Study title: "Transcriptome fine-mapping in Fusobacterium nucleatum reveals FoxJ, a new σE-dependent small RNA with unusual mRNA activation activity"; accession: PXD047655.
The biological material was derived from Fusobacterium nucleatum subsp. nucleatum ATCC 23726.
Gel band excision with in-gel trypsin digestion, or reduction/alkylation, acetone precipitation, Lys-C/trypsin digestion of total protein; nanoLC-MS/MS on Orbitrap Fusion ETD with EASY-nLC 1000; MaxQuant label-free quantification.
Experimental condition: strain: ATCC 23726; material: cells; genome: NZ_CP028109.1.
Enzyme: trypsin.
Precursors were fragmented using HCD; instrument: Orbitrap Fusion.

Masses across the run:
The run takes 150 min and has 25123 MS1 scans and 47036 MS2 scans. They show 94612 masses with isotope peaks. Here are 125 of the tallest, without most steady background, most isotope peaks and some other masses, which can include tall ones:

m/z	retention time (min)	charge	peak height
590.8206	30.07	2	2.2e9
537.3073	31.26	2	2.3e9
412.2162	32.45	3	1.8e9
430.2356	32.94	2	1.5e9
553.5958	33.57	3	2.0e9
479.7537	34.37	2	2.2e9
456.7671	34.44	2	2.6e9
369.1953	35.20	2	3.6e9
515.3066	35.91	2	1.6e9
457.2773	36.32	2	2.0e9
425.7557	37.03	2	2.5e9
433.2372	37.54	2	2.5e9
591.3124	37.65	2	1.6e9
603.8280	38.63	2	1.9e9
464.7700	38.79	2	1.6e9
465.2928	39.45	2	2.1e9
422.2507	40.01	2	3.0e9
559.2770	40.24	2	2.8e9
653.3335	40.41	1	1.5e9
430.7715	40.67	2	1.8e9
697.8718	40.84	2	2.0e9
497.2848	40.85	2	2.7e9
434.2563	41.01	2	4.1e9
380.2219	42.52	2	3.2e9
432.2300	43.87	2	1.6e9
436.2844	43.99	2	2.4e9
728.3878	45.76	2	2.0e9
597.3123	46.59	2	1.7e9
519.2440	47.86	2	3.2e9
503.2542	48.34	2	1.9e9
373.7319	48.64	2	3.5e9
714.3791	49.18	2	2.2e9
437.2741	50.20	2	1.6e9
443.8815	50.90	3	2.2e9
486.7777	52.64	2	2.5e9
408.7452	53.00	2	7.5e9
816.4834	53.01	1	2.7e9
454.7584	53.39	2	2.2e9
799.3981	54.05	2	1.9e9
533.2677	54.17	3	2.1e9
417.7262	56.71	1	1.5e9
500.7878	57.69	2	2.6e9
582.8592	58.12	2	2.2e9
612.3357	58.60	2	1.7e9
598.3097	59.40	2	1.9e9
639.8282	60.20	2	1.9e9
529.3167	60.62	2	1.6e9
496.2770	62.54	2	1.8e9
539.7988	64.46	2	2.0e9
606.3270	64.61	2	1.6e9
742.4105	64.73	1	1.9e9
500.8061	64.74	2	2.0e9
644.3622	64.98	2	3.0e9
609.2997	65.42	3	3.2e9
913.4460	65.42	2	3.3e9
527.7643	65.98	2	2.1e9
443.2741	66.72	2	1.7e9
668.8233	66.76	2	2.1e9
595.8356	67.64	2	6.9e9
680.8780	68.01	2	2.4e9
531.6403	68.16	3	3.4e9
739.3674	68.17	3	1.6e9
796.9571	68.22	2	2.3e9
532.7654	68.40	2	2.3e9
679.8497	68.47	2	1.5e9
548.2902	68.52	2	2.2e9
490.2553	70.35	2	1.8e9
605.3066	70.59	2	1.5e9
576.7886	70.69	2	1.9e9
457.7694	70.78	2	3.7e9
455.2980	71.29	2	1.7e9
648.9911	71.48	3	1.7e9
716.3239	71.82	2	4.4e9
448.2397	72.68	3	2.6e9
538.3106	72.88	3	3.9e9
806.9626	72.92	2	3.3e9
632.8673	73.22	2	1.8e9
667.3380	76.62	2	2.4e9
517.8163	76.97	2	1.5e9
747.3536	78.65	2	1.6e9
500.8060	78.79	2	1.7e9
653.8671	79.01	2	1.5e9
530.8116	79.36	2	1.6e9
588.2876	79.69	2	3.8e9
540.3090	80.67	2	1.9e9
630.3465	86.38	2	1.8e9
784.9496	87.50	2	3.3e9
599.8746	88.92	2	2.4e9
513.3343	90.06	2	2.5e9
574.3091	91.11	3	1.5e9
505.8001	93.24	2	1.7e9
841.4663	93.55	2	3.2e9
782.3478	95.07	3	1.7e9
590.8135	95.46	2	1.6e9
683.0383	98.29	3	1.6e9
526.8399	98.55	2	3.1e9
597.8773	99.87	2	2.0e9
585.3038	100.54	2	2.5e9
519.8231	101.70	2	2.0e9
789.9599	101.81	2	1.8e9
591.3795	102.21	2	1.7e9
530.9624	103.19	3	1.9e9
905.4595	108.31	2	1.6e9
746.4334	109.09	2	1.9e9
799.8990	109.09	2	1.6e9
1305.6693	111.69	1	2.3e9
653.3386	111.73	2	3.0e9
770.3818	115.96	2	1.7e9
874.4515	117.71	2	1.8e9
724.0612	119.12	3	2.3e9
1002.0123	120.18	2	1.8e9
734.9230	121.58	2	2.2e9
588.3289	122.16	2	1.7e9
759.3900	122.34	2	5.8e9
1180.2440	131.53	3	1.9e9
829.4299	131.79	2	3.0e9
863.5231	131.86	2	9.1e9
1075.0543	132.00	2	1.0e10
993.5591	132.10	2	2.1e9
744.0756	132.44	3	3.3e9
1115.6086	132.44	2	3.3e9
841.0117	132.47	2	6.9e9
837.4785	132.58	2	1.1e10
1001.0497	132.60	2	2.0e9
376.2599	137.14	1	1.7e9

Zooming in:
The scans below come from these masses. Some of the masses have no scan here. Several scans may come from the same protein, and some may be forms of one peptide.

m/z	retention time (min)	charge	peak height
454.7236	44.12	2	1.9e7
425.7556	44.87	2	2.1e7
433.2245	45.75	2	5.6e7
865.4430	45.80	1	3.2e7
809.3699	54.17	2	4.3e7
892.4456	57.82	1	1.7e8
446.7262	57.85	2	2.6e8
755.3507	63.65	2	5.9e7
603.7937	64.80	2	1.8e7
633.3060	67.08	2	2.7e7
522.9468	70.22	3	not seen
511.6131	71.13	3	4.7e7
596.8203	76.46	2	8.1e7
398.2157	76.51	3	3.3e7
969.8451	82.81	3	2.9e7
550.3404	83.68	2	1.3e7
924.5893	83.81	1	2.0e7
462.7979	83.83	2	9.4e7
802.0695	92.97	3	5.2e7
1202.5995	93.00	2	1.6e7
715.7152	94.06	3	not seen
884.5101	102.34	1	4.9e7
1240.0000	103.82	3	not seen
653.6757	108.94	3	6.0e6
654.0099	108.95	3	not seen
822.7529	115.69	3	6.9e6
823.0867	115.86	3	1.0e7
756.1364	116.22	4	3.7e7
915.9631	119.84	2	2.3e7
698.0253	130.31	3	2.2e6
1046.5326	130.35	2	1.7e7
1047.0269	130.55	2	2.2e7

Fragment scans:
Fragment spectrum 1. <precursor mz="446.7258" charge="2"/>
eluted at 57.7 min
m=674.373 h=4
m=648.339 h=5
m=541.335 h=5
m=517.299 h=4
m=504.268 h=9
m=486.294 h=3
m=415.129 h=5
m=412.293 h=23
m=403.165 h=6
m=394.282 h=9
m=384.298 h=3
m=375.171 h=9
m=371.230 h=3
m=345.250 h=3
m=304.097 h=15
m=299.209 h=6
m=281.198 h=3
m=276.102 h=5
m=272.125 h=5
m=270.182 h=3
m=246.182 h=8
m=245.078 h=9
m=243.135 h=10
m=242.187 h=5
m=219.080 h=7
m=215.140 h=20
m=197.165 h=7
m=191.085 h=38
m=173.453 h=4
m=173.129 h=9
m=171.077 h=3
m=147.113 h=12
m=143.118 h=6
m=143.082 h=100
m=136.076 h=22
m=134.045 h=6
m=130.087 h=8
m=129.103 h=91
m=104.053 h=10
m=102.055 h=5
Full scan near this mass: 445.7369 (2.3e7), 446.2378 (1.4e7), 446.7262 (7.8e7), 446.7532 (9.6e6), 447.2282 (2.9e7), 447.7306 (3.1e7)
Identified fragments: 134.045 = y1 +D, 504.268 = y4 +KIE, 674.373 = y6 +GI, 219.080 = b2 +SM, 276.102 = b3 +G, 245.078 = y2-H2O, 191.085 = a2, 102.055 = imm E, 104.053 = imm M
Peptide call: SMGIKIED - 0.95

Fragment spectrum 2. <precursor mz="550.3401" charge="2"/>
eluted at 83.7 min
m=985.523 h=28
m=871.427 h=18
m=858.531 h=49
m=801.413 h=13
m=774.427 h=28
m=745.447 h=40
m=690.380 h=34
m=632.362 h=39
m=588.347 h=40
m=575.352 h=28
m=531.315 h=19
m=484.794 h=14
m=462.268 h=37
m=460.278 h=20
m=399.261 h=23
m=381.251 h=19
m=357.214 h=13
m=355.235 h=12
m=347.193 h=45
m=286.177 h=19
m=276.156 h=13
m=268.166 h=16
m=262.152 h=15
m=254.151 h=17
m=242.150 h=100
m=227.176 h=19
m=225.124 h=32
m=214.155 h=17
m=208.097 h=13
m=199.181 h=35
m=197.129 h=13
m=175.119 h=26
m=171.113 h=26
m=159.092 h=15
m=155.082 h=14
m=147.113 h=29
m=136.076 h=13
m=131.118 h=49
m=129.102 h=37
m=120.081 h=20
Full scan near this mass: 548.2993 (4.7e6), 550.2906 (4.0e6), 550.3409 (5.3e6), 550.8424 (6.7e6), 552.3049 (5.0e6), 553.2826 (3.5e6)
Identified fragments: 147.113 = y1 +K, 276.156 = y2 +E, 347.193 = y3 +A, 460.278 = y4 +I, 531.315 = y5 +A, 632.362 = y6 +T, 745.447 = y7 +L, 858.531 = y8 +I, 242.150 = b2 +IQ, 355.235 = b3 +I, 129.102 = y1-H2O, 484.794 = y9-H2O²⁺, 225.124 = b2-NH3, 214.155 = a2, 199.181 = internal IL-CO, 227.176 = internal IL, 268.166 = internal LTA-H2O, 286.177 = internal LTA, 357.214 = internal TAIA, 399.261 = internal ILTA
Peptide call: IQILTAIAEK - 0.99

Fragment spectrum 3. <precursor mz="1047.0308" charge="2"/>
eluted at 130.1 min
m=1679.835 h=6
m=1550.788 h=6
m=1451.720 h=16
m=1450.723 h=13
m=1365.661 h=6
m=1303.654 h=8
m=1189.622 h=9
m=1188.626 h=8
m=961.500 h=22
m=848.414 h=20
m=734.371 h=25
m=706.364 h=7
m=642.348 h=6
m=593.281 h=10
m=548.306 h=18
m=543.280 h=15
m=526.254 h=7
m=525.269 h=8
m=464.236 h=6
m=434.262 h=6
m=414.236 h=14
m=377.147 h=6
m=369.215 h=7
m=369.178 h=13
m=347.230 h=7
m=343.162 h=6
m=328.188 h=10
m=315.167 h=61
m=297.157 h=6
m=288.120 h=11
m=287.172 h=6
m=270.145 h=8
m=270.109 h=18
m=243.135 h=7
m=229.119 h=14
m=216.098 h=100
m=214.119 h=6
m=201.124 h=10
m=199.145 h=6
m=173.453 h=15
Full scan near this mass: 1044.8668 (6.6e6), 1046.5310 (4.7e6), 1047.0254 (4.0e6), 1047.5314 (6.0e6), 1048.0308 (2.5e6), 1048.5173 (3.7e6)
Identified fragments: 347.230 = y3 +SLK, 434.262 = y4 +S, 548.306 = y5 +N, 734.371 = y7 +GE, 848.414 = y8 +N, 961.500 = y9 +L, 1188.626 = y11 +NI, 1303.654 = y12 +D, 1450.723 = y13 +F, 216.098 = b2 +TN, 315.167 = b3 +V, 414.236 = b4 +V, 543.280 = b5 +E, 642.348 = b6 +V, 297.157 = b3-H2O, 525.269 = b5-H2O, 526.254 = b5-NH3, 287.172 = a3, 199.145 = internal VV, 201.124 = internal SL, 214.119 = internal NV, 229.119 = internal VE, 328.188 = internal VVE, 343.162 = internal DNI, 377.147 = internal FDN, 1189.622 = y11 M+1, 1451.720 = y13 M+1
Peptide call: TNVVEVFDNILNGENSSLK isolated at M+1 - 0.65 / TNVVEVFDDILNGENSSLK - 0.20
Probably mixed in: DATVLEVTDGC(cam)LLIETSEK (2+, m/z 1047.02): 288.120 = b3, 464.236 = y4, 593.281 = y5, 706.364 = y6, 1365.661 = y12

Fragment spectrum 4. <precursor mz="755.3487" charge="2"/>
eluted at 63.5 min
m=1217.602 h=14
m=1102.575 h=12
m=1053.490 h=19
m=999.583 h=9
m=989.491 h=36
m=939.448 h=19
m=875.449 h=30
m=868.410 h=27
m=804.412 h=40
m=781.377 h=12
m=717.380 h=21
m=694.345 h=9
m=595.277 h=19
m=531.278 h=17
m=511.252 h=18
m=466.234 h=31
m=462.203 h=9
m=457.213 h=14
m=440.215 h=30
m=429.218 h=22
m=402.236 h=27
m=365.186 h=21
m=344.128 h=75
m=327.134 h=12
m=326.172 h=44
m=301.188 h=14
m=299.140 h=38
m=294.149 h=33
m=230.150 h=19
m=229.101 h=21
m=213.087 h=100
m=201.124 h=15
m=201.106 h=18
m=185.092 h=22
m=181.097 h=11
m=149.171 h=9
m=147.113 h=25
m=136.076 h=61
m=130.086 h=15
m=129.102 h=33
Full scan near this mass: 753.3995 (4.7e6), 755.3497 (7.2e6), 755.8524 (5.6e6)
Identified fragments: 147.113 = y1 +K, 294.149 = y2 +M(ox), 365.186 = y3 +A, 466.234 = y4 +T, 595.277 = y5 +E, 694.345 = y6 +V, 781.377 = y7 +S, 868.410 = y8 +S, 939.448 = y9 +A, 1053.490 = y10 +N, 229.101 = b2 +MP, 344.128 = b3 +D, 457.213 = b4 +L, 129.102 = y1-H2O, 130.086 = y1-NH3, 230.150 = y2-CH4SO, 301.188 = y3-CH4SO, 402.236 = y4-CH4SO, 531.278 = y5-CH4SO, 717.380 = y7-CH4SO, 804.412 = y8-CH4SO, 875.449 = y9-CH4SO, 989.491 = y10-CH4SO, 1102.575 = y11-CH4SO, 1217.602 = y12-CH4SO, 201.106 = a2, 429.218 = a4, 326.172 = internal PDL, 440.215 = internal PDLN, 511.252 = internal PDLNA
Peptide call: MPDLNASSVETAM(ox)K - 0.99

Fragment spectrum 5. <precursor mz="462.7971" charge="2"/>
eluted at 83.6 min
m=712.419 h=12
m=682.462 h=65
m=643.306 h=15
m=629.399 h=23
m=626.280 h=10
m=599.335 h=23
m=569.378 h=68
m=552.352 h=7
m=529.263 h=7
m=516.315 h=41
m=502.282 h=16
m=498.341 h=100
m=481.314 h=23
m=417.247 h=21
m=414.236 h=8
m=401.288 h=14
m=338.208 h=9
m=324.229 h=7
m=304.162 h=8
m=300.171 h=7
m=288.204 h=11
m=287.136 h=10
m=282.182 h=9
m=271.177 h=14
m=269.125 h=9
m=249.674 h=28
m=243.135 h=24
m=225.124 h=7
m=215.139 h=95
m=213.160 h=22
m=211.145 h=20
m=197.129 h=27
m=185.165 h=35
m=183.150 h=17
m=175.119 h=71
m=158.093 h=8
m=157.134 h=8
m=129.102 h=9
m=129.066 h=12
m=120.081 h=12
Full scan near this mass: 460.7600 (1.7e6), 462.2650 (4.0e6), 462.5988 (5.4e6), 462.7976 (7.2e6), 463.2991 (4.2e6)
Identified fragments: 175.119 = y1 +R, 288.204 = y2 +L, 401.288 = y3 +L, 498.341 = y4 +P, 249.674 = y4²⁺, 569.378 = y5 +A, 682.462 = y6 +I, 243.135 = b2 +EI, 158.093 = y1-NH3, 271.177 = y2-NH3, 481.314 = y4-NH3, 552.352 = y5-NH3, 225.124 = b2-H2O, 338.208 = b3-H2O, 215.139 = a2, 183.150 = internal PL-CO, 211.145 = internal PL, 282.182 = internal IAP, 324.229 = internal PLL
Peptide call: EIIAPLLR - 0.99

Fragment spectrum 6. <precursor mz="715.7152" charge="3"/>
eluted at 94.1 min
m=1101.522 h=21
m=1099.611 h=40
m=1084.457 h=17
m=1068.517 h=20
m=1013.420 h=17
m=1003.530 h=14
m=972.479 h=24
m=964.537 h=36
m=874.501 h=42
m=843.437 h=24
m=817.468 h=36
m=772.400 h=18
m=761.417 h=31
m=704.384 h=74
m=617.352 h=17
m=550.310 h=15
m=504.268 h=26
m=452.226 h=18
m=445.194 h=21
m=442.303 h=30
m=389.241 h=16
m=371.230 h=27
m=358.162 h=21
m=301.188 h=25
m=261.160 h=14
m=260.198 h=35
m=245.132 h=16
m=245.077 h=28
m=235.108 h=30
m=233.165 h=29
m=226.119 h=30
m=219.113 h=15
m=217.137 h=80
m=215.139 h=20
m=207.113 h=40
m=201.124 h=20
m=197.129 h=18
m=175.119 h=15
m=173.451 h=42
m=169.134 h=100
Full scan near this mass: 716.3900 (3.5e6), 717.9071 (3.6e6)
Identified fragments: 260.198 = y2 +LK, 389.241 = y3 +E, 504.268 = y4 +D, 617.352 = y5 +I, 704.384 = y6 +S, 817.468 = y7 +I, 964.537 = y8 +F, 245.132 = b2 +IM, 1068.517 = b9, 371.230 = y3-H2O, 217.137 = a2, 358.162 = internal DEI, 445.194 = internal SIDE, 452.226 = internal SNLH
Peptide call: IMSNLHKDEIFISIDELK - 0.70 / IMSNLHKDELFISIDELK - 0.25

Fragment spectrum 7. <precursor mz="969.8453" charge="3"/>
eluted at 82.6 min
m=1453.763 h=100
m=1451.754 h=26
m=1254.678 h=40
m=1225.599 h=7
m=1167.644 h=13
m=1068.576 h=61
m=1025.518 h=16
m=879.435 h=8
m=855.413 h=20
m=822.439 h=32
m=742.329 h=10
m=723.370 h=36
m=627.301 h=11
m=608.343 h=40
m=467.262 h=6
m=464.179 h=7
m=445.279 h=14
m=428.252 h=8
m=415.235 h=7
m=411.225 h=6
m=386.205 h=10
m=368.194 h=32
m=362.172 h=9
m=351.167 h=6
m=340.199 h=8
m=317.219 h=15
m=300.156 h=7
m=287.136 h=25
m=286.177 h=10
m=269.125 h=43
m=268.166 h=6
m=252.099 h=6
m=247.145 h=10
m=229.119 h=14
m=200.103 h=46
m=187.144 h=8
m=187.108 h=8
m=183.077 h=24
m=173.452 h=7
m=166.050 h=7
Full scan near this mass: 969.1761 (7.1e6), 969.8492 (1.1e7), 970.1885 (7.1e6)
Identified fragments: no ion series assigned
Peptide call: unidentified

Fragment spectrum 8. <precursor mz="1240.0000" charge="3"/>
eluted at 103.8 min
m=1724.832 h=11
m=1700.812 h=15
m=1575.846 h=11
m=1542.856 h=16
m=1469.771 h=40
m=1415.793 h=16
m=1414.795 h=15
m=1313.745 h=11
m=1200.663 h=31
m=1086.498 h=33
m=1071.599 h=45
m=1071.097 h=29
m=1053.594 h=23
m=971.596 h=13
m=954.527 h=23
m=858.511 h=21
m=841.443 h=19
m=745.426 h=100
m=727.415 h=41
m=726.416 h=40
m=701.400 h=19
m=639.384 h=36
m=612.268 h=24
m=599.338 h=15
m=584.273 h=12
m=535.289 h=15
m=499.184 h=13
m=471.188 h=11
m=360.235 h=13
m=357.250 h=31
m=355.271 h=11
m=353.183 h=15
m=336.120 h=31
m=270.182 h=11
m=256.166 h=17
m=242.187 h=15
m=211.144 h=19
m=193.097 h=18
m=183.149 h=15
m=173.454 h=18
Identified fragments: no ion series assigned
Peptide call: no confident match

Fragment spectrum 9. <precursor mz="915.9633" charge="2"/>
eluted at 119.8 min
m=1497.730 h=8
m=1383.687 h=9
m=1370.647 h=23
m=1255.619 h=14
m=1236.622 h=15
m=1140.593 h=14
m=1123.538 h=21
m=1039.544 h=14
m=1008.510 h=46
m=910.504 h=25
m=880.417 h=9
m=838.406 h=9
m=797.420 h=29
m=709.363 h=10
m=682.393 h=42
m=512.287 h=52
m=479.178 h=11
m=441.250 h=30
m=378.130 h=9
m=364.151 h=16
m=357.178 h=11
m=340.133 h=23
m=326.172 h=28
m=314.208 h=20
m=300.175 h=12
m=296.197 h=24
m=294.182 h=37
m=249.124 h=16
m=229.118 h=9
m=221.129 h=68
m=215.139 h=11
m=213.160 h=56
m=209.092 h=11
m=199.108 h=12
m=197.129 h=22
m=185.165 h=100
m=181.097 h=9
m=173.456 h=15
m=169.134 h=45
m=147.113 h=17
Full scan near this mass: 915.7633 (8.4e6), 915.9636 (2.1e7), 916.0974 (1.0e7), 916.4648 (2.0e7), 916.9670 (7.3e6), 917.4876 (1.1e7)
Identified fragments: 147.113 = y1 +K, 294.182 = y2 +F, 441.250 = y3 +F, 512.287 = y4 +A, 682.393 = y6 +GI, 797.420 = y7 +D, 910.504 = y8 +I, 1039.544 = y9 +E, 1140.593 = y10 +T, 1255.619 = y11 +D, 1370.647 = y12 +D, 213.160 = b2 +VI, 314.208 = b3 +T, 296.197 = b3-H2O, 185.165 = a2, 197.129 = internal IT-H2O, 215.139 = internal IT, 221.129 = internal TF-CO, 229.118 = internal ID, 249.124 = internal TF, 357.178 = internal DGIA, 364.151 = internal TFD, 378.130 = internal FDD, 479.178 = internal TFDD
Peptide call: VITFDDTEIDGIAFFK - 0.99

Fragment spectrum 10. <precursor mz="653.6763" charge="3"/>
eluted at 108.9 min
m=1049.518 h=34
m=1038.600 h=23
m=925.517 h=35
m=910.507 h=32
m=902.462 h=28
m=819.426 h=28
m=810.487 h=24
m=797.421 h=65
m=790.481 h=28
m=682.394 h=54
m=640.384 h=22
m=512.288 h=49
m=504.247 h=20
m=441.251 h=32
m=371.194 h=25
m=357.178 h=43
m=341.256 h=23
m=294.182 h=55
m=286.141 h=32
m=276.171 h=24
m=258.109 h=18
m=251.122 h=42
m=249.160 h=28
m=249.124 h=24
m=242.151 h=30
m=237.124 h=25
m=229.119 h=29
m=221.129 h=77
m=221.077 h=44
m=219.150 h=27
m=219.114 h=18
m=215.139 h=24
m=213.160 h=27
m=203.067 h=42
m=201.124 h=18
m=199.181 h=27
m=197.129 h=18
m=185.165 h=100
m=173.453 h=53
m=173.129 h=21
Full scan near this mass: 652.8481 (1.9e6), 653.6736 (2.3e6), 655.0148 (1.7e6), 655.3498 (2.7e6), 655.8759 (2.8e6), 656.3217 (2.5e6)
Against scan 9, this peptide measures about 128.10 Da heavier. Recurring here: scan 9's y2, y3, y4, y6, y7 and y8. Shifted by that mass: scan 9's b2 to 341.256 (b3 here).
Identified fragments: 294.182 = y2 +FK, 441.251 = y3 +F, 221.129 = y3²⁺, 512.288 = y4 +A, 682.394 = y6 +GI, 797.421 = y7 +D, 910.507 = y8 +I, 341.256 = b3 +KVI, 819.426 = b7, 1049.518 = b9 +TE, 276.171 = y2-H2O, 902.462 = b8-H2O, 242.151 = internal GIA, 286.141 = internal IDG, 357.178 = internal DGIA
Peptide call: KVITFDDTEIDGIAFFK - 0.99

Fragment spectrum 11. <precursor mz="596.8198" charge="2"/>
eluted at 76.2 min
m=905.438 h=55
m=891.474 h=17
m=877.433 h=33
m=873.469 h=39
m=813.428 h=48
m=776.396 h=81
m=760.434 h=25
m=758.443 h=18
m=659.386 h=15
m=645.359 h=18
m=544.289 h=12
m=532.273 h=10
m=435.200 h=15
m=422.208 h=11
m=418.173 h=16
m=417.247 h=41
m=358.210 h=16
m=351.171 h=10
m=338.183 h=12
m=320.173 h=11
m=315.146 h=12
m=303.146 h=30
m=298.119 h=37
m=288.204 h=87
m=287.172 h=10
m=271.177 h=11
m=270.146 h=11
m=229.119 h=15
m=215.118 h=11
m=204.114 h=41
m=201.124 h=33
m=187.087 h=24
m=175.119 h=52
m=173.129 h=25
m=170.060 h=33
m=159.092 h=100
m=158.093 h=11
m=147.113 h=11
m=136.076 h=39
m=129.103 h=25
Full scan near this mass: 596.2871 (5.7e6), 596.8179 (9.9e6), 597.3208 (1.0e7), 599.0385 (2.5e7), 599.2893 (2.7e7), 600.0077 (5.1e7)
Identified fragments: 175.119 = y1 +R, 288.204 = y2 +I, 417.247 = y3 +E, 532.273 = y4 +D, 645.359 = y5 +L, 758.443 = y6 +I, 873.469 = y7 +D, 320.173 = b2 +YR, 435.200 = b3 +D, 776.396 = b6 +ILD, 905.438 = b7 +E, 158.093 = y1-NH3, 271.177 = y2-NH3, 303.146 = b2-NH3, 418.173 = b3-NH3, 201.124 = internal DI-CO, 229.119 = internal DI, 136.076 = imm Y
Peptide call: YRDILDEIR - 0.99

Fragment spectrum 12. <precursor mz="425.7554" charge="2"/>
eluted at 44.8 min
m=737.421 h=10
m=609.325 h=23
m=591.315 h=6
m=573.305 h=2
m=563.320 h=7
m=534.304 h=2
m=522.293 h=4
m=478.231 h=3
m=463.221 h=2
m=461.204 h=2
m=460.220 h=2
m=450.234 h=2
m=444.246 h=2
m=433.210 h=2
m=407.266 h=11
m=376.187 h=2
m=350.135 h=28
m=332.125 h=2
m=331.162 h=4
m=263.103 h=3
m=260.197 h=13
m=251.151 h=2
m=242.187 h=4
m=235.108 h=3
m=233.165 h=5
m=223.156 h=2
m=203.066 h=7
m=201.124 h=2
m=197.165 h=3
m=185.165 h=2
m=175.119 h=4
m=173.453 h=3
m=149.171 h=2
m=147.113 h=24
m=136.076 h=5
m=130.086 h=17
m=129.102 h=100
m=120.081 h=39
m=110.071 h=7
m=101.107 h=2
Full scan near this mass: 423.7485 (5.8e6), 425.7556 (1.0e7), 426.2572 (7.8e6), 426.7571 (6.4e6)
Identified fragments: 147.113 = y1 +K, 260.197 = y2 +L, 407.266 = y3 +F, 522.293 = y4 +D, 609.325 = y5 +S, 737.421 = y6 +K, 242.187 = b2 +IK, 444.246 = b4 +SD, 591.315 = b5 +F, 129.102 = y1-H2O, 130.086 = y1-NH3, 573.305 = b5-H2O, 563.320 = a5, 203.066 = internal SD, 235.108 = internal DF-CO, 263.103 = internal DF, 331.162 = internal KSD, 332.125 = internal SDF-H2O, 350.135 = internal SDF, 376.187 = internal DFL, 463.221 = internal SDFL, 478.231 = internal KSDF, 101.107 = imm K, 120.081 = imm F
Peptide call: IKSDFLK - 0.99

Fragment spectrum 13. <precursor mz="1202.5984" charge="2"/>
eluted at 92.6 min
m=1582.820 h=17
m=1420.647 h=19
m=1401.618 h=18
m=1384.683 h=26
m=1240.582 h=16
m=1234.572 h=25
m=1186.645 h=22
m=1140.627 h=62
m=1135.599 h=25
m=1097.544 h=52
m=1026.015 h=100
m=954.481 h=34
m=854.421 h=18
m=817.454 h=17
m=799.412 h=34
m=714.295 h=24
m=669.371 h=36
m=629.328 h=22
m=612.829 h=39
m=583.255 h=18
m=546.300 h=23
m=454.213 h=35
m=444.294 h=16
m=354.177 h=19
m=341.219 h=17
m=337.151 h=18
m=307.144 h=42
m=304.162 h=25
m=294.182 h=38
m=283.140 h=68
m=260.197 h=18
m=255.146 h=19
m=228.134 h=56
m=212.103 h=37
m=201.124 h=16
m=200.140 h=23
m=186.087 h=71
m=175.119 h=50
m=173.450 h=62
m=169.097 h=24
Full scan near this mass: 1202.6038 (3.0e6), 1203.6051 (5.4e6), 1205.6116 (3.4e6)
Identified fragments: 307.144 = y2 +C(cam)K, 454.213 = y3 +F, 583.255 = y4 +E, 714.295 = y5 +M, 1234.572 = y10, 1026.015 = y19²⁺, 186.087 = b2 +AN, 283.140 = b3 +P, 354.177 = b4 +A, 337.151 = b4-NH3, 255.146 = a3, 294.182 = internal PPV
Peptide call: ANPAPPVGPALGQHGVNIMEFC(cam)K - 0.90

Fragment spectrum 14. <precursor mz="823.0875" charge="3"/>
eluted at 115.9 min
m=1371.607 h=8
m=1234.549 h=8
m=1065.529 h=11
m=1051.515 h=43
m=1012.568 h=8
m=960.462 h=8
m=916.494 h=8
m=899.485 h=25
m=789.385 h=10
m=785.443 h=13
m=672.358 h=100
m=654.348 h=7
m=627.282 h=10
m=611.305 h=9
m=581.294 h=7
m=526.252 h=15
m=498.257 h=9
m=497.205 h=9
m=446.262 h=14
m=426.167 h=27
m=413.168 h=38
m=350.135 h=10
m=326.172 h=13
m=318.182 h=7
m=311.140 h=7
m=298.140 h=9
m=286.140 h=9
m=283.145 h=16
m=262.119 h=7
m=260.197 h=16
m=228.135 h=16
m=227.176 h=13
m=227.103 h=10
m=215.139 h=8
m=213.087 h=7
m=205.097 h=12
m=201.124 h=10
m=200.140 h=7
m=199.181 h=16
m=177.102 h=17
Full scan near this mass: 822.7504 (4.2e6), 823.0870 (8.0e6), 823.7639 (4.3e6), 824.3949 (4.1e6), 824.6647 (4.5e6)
Identified fragments: 260.197 = y2 +LK, 446.262 = y4 +AD, 672.358 = y6 +PE, 785.443 = y7 +I, 899.485 = y8 +N, 1012.568 = y9 +L, 205.097 = b2 +GF, 318.182 = b3 +I, 654.348 = y6-H2O, 177.102 = a2, 298.140 = internal PEA, 413.168 = internal PEAD, 526.252 = internal PEADL
Peptide call: GFINFNTELTESTLNIPEADLK isolated at M+1 - 0.85 / something unlisted - 0.15

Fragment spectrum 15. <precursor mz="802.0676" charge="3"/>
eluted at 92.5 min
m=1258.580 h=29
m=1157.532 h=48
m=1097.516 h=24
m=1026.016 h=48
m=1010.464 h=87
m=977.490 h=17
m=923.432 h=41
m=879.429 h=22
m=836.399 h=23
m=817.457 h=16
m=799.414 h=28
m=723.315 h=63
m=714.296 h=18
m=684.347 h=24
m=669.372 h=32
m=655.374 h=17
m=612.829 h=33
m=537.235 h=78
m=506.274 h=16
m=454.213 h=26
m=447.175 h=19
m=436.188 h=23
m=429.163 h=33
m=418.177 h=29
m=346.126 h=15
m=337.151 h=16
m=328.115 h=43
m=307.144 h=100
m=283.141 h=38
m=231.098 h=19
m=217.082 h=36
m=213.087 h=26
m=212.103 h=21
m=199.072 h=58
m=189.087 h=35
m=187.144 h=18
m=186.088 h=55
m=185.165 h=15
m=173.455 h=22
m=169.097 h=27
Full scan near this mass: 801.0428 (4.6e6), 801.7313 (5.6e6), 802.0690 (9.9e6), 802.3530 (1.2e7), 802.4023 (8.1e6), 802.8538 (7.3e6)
The same neutral mass as scan 13, in a different charge state and at about the same time. The peaks in common include scan 13's b2, b3, y2, y3, y5 and y19²⁺.
Identified fragments: 307.144 = y2 +C(cam)K, 454.213 = y3 +F, 714.296 = y5 +ME, 1097.516 = y9, 879.429 = y16²⁺, 977.490 = y18²⁺ +PV, 1026.016 = y19²⁺ +P, 186.088 = b2 +AN, 283.141 = b3 +P, 337.151 = b4-NH3
Peptide call: ANPAPPVGPALGQHGVNIMEFC(cam)K - 0.90

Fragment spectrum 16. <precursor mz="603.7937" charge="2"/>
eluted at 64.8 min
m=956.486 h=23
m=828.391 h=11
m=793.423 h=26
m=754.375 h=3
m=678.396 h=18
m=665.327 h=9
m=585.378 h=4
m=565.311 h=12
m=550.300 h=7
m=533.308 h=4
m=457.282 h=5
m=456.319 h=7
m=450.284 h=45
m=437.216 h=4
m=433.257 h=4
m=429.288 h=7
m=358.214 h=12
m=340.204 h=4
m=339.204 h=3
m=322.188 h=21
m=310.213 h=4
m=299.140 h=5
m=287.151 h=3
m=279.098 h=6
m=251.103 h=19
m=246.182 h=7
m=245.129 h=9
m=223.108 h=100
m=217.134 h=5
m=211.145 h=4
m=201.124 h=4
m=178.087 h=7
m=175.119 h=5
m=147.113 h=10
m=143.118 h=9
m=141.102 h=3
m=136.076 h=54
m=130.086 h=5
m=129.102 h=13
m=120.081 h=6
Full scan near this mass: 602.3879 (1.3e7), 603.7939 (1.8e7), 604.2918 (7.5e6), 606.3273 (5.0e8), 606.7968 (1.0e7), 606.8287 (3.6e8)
Identified fragments: 147.113 = y1 +K, 450.284 = y3 +FR, 565.311 = y4 +D, 678.396 = y5 +I, 793.423 = y6 +D, 956.486 = y7 +Y, 251.103 = b2 +SY, 129.102 = y1-H2O, 130.086 = y1-NH3, 433.257 = y3-NH3, 223.108 = a2, 279.098 = internal YD, 120.081 = imm F, 136.076 = imm Y
Peptide call: SYYDIDFRK - 0.99

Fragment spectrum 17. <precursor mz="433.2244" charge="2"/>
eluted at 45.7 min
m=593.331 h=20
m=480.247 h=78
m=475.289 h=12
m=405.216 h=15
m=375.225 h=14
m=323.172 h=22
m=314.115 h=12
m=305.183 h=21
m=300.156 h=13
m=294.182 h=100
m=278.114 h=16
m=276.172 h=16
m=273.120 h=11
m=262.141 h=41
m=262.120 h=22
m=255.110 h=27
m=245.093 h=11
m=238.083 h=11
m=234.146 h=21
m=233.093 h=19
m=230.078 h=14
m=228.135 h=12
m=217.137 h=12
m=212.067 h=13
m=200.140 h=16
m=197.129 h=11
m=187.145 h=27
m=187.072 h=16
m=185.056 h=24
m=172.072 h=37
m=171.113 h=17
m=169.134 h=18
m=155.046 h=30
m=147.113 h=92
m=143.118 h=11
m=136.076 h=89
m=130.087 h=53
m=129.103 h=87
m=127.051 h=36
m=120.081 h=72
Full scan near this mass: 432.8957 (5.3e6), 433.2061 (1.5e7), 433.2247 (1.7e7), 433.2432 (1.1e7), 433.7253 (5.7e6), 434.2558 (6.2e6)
Identified fragments: 147.113 = y1 +K, 294.182 = y2 +F, 480.247 = y4 +GE, 593.331 = y5 +I, 172.072 = b2 +GN, 273.120 = b3 +T, 129.103 = y1-H2O, 130.087 = y1-NH3, 276.172 = y2-H2O, 405.216 = y3-H2O, 155.046 = b2-NH3, 255.110 = b3-H2O, 143.118 = internal IG-CO, 171.113 = internal IG, 187.072 = internal GE, 300.156 = internal IGE, 120.081 = imm F
Peptide call: GNTIGEFK - 0.99

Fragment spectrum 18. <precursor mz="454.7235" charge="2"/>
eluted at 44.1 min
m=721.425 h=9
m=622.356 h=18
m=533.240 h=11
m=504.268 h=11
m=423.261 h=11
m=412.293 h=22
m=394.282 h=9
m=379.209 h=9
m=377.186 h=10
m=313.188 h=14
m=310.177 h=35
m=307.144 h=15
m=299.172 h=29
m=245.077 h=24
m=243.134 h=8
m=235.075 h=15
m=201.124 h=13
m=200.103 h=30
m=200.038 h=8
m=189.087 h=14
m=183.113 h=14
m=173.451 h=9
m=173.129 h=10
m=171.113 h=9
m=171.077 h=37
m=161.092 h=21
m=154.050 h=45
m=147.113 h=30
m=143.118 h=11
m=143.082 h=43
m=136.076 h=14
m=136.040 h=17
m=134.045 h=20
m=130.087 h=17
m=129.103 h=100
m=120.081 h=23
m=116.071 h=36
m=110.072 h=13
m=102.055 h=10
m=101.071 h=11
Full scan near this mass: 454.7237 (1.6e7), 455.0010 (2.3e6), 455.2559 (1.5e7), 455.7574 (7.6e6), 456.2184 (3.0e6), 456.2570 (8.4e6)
Against scan 1, this peptide measures about 16.00 Da heavier. The peaks in common include that scan's y1 and y4. Moved by the same mass: scan 1's b2 to 235.075.
Identified fragments: 134.045 = y1 +D, 504.268 = y4 +KIE, 235.075 = b2 +SM(ox), 245.077 = y2-H2O, 171.077 = b2-CH4SO, 102.055 = imm E
Peptide call: SM(ox)GIKIED - 0.90

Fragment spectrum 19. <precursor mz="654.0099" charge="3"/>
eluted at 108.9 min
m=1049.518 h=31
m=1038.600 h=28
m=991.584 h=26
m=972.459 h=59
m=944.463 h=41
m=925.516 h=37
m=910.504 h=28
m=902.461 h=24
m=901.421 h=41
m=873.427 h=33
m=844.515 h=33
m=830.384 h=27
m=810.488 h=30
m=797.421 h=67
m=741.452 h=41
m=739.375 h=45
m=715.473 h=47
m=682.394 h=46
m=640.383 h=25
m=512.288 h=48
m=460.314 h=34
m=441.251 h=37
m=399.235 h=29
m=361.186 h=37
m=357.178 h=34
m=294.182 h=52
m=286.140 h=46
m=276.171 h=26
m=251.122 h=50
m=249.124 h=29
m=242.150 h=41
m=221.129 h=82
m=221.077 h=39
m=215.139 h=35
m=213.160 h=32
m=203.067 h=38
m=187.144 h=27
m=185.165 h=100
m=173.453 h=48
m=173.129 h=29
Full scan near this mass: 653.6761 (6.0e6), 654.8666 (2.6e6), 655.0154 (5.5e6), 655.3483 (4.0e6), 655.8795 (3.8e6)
Identified fragments: 294.182 = y2 +FK, 441.251 = y3 +F, 221.129 = y3²⁺, 512.288 = y4 +A, 682.394 = y6 +GI, 797.421 = y7 +D, 910.504 = y8 +I, 1049.518 = b9, 276.171 = y2-H2O, 902.461 = b8-H2O, 242.150 = internal GIA, 286.140 = internal IDG, 357.178 = internal DGIA
Peptide call: KVITFDDTEIDGIAFFK isolated at M+1 - 0.90

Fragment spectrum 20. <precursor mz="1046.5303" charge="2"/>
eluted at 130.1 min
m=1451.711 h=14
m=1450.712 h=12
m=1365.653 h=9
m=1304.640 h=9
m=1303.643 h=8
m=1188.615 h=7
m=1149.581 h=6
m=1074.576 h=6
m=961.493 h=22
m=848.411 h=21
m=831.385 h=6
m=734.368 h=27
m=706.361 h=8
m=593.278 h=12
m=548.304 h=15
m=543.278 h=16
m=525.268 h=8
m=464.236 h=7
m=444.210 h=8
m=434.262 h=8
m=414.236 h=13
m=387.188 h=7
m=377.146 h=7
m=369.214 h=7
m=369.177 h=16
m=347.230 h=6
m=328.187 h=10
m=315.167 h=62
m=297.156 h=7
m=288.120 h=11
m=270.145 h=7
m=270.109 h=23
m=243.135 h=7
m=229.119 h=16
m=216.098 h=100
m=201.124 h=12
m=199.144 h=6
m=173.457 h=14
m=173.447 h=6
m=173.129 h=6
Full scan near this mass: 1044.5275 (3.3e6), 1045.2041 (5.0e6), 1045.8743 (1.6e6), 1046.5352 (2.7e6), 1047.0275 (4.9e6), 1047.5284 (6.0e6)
Identified fragments: 347.230 = y3 +SLK, 434.262 = y4 +S, 548.304 = y5 +N, 734.368 = y7 +GE, 848.411 = y8 +N, 961.493 = y9 +L, 1074.576 = y10 +I, 1188.615 = y11 +N, 1303.643 = y12 +D, 1450.712 = y13 +F, 216.098 = b2 +TN, 315.167 = b3 +V, 414.236 = b4 +V, 543.278 = b5 +E, 831.385 = y8-NH3, 297.156 = b3-H2O, 525.268 = b5-H2O, 173.129 = internal SL-CO, 199.144 = internal VV, 201.124 = internal SL, 229.119 = internal VE, 328.187 = internal VVE, 377.146 = internal FDN, 1304.640 = y12 M+1, 1451.711 = y13 M+1
Peptide call: TNVVEVFDNILNGENSSLK - 0.99
Probably mixed in: DATVLEVTDGC(cam)LLIETSEK (2+, m/z 1047.02): 288.120 = b3, 387.188 = b4, 464.236 = y4, 593.278 = y5, 706.361 = y6, 1149.581 = y10, 1365.653 = y12

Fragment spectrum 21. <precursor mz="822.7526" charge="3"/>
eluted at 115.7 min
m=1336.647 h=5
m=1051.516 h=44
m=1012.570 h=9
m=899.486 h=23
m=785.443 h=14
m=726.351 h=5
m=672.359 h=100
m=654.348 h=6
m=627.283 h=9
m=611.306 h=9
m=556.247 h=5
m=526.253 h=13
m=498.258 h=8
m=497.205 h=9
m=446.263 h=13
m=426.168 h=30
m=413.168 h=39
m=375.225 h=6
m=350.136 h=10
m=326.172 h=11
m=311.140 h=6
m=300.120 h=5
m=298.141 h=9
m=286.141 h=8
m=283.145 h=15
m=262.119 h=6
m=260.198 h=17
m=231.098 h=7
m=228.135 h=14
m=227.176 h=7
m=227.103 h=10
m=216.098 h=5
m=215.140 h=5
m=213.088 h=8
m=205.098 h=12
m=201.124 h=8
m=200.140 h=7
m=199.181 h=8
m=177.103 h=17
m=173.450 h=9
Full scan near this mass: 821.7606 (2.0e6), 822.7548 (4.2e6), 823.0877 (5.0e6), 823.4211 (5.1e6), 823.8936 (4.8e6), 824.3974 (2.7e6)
Identified fragments: 260.198 = y2 +LK, 375.225 = y3 +D, 446.263 = y4 +A, 672.359 = y6 +PE, 785.443 = y7 +I, 899.486 = y8 +N, 1012.570 = y9 +L, 205.098 = b2 +GF, 654.348 = y6-H2O, 177.103 = a2, 298.141 = internal PEA, 413.168 = internal PEAD, 526.253 = internal PEADL
Peptide call: GFINFNTELTESTLNIPEADLK - 0.90

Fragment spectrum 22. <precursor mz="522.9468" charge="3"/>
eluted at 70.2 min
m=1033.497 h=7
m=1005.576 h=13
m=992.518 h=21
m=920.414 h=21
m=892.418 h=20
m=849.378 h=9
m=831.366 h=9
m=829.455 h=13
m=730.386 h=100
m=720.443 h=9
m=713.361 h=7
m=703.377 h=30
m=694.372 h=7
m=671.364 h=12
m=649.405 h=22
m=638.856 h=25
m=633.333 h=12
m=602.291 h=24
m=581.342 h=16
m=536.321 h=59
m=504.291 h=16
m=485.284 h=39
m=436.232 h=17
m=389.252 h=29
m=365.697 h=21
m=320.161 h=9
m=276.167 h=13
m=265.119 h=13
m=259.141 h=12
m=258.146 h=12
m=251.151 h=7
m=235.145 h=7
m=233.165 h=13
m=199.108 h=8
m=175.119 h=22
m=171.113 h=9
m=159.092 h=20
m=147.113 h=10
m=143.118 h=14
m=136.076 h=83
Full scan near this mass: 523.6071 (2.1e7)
Identified fragments: 147.113 = y1 +K, 504.291 = y4 +SNR, 633.333 = y5 +E, 730.386 = y6 +P, 365.697 = y6²⁺, 829.455 = y7 +V, 992.518 = y8 +Y, 171.113 = b2 +LG, 713.361 = y6-NH3, 143.118 = a2, 258.146 = internal TGV, 320.161 = internal GVY, 136.076 = imm Y
Peptide call: LGFTGVYVPESNRK - 0.98
Probably mixed in: YEDRPSTALFITR (3+, m/z 523.61): 175.119 = y1, 276.167 = y2, 389.252 = y3, 536.321 = y4, 649.405 = y5, 720.443 = y6, 849.378 = b7, 920.414 = b8, 1005.576 = y9, 1033.497 = b9

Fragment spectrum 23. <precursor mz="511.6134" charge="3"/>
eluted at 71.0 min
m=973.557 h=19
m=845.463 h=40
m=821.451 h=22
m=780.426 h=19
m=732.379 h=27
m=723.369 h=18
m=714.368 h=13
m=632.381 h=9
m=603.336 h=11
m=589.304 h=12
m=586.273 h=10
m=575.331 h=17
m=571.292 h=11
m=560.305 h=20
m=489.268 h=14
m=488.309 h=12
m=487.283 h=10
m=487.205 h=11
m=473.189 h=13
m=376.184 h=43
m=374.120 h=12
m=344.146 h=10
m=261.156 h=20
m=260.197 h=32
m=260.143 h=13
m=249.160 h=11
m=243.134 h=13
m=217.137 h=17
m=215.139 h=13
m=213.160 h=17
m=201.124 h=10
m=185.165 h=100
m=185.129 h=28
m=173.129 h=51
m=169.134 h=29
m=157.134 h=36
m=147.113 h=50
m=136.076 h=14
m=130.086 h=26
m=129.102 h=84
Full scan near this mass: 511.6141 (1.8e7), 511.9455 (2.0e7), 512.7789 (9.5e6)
Identified fragments: 147.113 = y1 +K, 260.197 = y2 +I, 488.309 = y4 +EV, 603.336 = y5 +D, 732.379 = y6 +E, 845.463 = y7 +I, 973.557 = y8 +K, 487.283 = y8²⁺, 213.160 = b2 +VI, 129.102 = y1-H2O, 130.086 = y1-NH3, 714.368 = y6-H2O, 185.165 = a2, 344.146 = internal DEV, 374.120 = internal EDE, 473.189 = internal EDEV, 487.205 = internal IEDE
Peptide call: VIESMKIEDEVIK - 0.99

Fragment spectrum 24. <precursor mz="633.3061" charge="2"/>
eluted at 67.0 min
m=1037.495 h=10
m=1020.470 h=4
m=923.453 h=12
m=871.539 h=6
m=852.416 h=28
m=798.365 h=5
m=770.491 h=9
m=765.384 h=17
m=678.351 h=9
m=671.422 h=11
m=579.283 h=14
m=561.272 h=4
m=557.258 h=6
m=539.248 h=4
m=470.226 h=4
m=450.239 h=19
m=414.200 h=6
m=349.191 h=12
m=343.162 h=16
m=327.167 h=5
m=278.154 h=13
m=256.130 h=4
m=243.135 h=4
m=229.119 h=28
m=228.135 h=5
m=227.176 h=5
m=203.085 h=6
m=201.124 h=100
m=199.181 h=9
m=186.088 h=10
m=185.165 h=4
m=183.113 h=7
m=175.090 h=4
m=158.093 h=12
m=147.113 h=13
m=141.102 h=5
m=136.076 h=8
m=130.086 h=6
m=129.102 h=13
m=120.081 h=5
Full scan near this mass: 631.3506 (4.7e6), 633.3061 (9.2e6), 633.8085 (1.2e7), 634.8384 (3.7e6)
Identified fragments: 147.113 = y1 +K, 278.154 = y2 +M, 349.191 = y3 +A, 450.239 = y4 +T, 579.283 = y5 +E, 678.351 = y6 +V, 765.384 = y7 +S, 852.416 = y8 +S, 923.453 = y9 +A, 1037.495 = y10 +N, 229.119 = b2 +DL, 343.162 = b3 +N, 414.200 = b4 +A, 129.102 = y1-H2O, 130.086 = y1-NH3, 561.272 = y5-H2O, 1020.470 = y10-NH3, 798.365 = b8-H2O, 201.124 = a2, 158.093 = internal NA-CO, 175.090 = internal AM-CO, 186.088 = internal NA, 203.085 = internal AM, 228.135 = internal LN
Peptide call: DLNASSVETAMK - 0.99

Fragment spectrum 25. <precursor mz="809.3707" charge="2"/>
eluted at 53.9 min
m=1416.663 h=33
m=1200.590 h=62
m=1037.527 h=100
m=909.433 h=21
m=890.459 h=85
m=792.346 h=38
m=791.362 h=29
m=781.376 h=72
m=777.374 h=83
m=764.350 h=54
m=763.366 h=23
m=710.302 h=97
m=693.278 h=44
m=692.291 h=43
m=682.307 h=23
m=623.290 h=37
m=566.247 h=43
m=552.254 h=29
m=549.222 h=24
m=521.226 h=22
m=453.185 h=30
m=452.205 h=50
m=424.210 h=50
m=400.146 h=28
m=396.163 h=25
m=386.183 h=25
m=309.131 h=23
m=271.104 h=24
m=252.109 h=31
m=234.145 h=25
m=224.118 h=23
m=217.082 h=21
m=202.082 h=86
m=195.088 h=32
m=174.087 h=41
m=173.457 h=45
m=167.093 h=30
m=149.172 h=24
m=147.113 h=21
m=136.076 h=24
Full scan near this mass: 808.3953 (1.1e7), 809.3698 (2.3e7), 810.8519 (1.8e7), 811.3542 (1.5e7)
Identified fragments: 147.113 = y1 +K, 777.374 = y6, 890.459 = y7 +L, 1037.527 = y8 +F, 1200.590 = y9 +Y, 1416.663 = y11 +SE, 202.082 = b2 +NS, 271.104 = b3-H2O, 400.146 = b4-H2O, 174.087 = a2, 136.076 = imm Y
Peptide call: NSSEYFLSEREEK - 0.99

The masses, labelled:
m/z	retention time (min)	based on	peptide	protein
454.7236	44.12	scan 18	SM(ox)GIKIED	rplK
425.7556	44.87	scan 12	IKSDFLK	TIGR03545 family protein (D5RC54)
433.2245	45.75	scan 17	GNTIGEFK	TIGR03545 family protein (D5RC54)
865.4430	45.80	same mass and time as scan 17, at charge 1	GNTIGEFK	TIGR03545 family protein (D5RC54)
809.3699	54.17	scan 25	NSSEYFLSEREEK	radA
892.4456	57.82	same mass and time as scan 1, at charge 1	SMGIKIED	rplK
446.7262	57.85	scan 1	SMGIKIED	rplK
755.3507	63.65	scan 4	MPDLNASSVETAM(ox)K	rplK
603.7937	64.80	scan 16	SYYDIDFRK	TIGR03545 family protein (D5RC54)
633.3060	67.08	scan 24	DLNASSVETAMK	rplK
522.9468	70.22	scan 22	LGFTGVYVPESNRK	radA
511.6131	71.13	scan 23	VIESMKIEDEVIK	TIGR03545 family protein (D5RC54)
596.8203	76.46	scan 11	YRDILDEIR	TIGR03545 family protein (D5RC54)
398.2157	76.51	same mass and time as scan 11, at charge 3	YRDILDEIR	TIGR03545 family protein (D5RC54)
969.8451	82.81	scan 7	unknown	-
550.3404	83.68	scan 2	IQILTAIAEK	radA
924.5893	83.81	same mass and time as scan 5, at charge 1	EIIAPLLR	TIGR03545 family protein (D5RC54)
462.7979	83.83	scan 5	EIIAPLLR	TIGR03545 family protein (D5RC54)
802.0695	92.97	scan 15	ANPAPPVGPALGQHGVNIMEFC(cam)K	rplK
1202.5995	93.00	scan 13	ANPAPPVGPALGQHGVNIMEFC(cam)K	rplK
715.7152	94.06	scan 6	IMSNLHKDEIFISIDELK (I or L uncertain)	TIGR03545 family protein (D5RC54)
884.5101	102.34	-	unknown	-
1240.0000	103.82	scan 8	unknown	-
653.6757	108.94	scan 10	KVITFDDTEIDGIAFFK	TIGR03545 family protein (D5RC54)
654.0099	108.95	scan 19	KVITFDDTEIDGIAFFK isolated at M+1	TIGR03545 family protein (D5RC54)
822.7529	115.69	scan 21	GFINFNTELTESTLNIPEADLK	TIGR03545 family protein (D5RC54)
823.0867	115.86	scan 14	GFINFNTELTESTLNIPEADLK isolated at M+1	TIGR03545 family protein (D5RC54)
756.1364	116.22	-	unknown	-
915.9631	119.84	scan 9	VITFDDTEIDGIAFFK	TIGR03545 family protein (D5RC54)
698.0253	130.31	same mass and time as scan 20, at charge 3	TNVVEVFDNILNGENSSLK	TIGR03545 family protein (D5RC54)
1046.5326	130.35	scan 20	TNVVEVFDNILNGENSSLK	TIGR03545 family protein (D5RC54)
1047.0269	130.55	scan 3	TNVVEVFDNILNGENSSLK isolated at M+1 (uncertain)	TIGR03545 family protein (D5RC54), if the peptide is right

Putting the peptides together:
- Scans 1, 4, 13, 15, 18 and 24: 4 peptides of Large ribosomal subunit protein uL11 (rplK, Q8RHI2). These scans cover residues 18-40, 113-126 and 134-141 of its 141 residues.
- Scans 2, 22 and 25: 3 peptides of DNA repair protein RadA (radA, D5RC68). These scans cover residues 271-283, 327-336 and 411-424 of its 452 residues.
- Scans 5, 6, 9, 10, 11, 12, 14, 16, 17, 19, 20, 21 and 23: 11 peptides of TIGR03545 family protein (HMPREF0397_0789, D5RC54). These scans cover residues 64-107, 278-286, 346-375, 418-438, 460-478 and 485-491 of its 495 residues. Scan 3 may belong here too.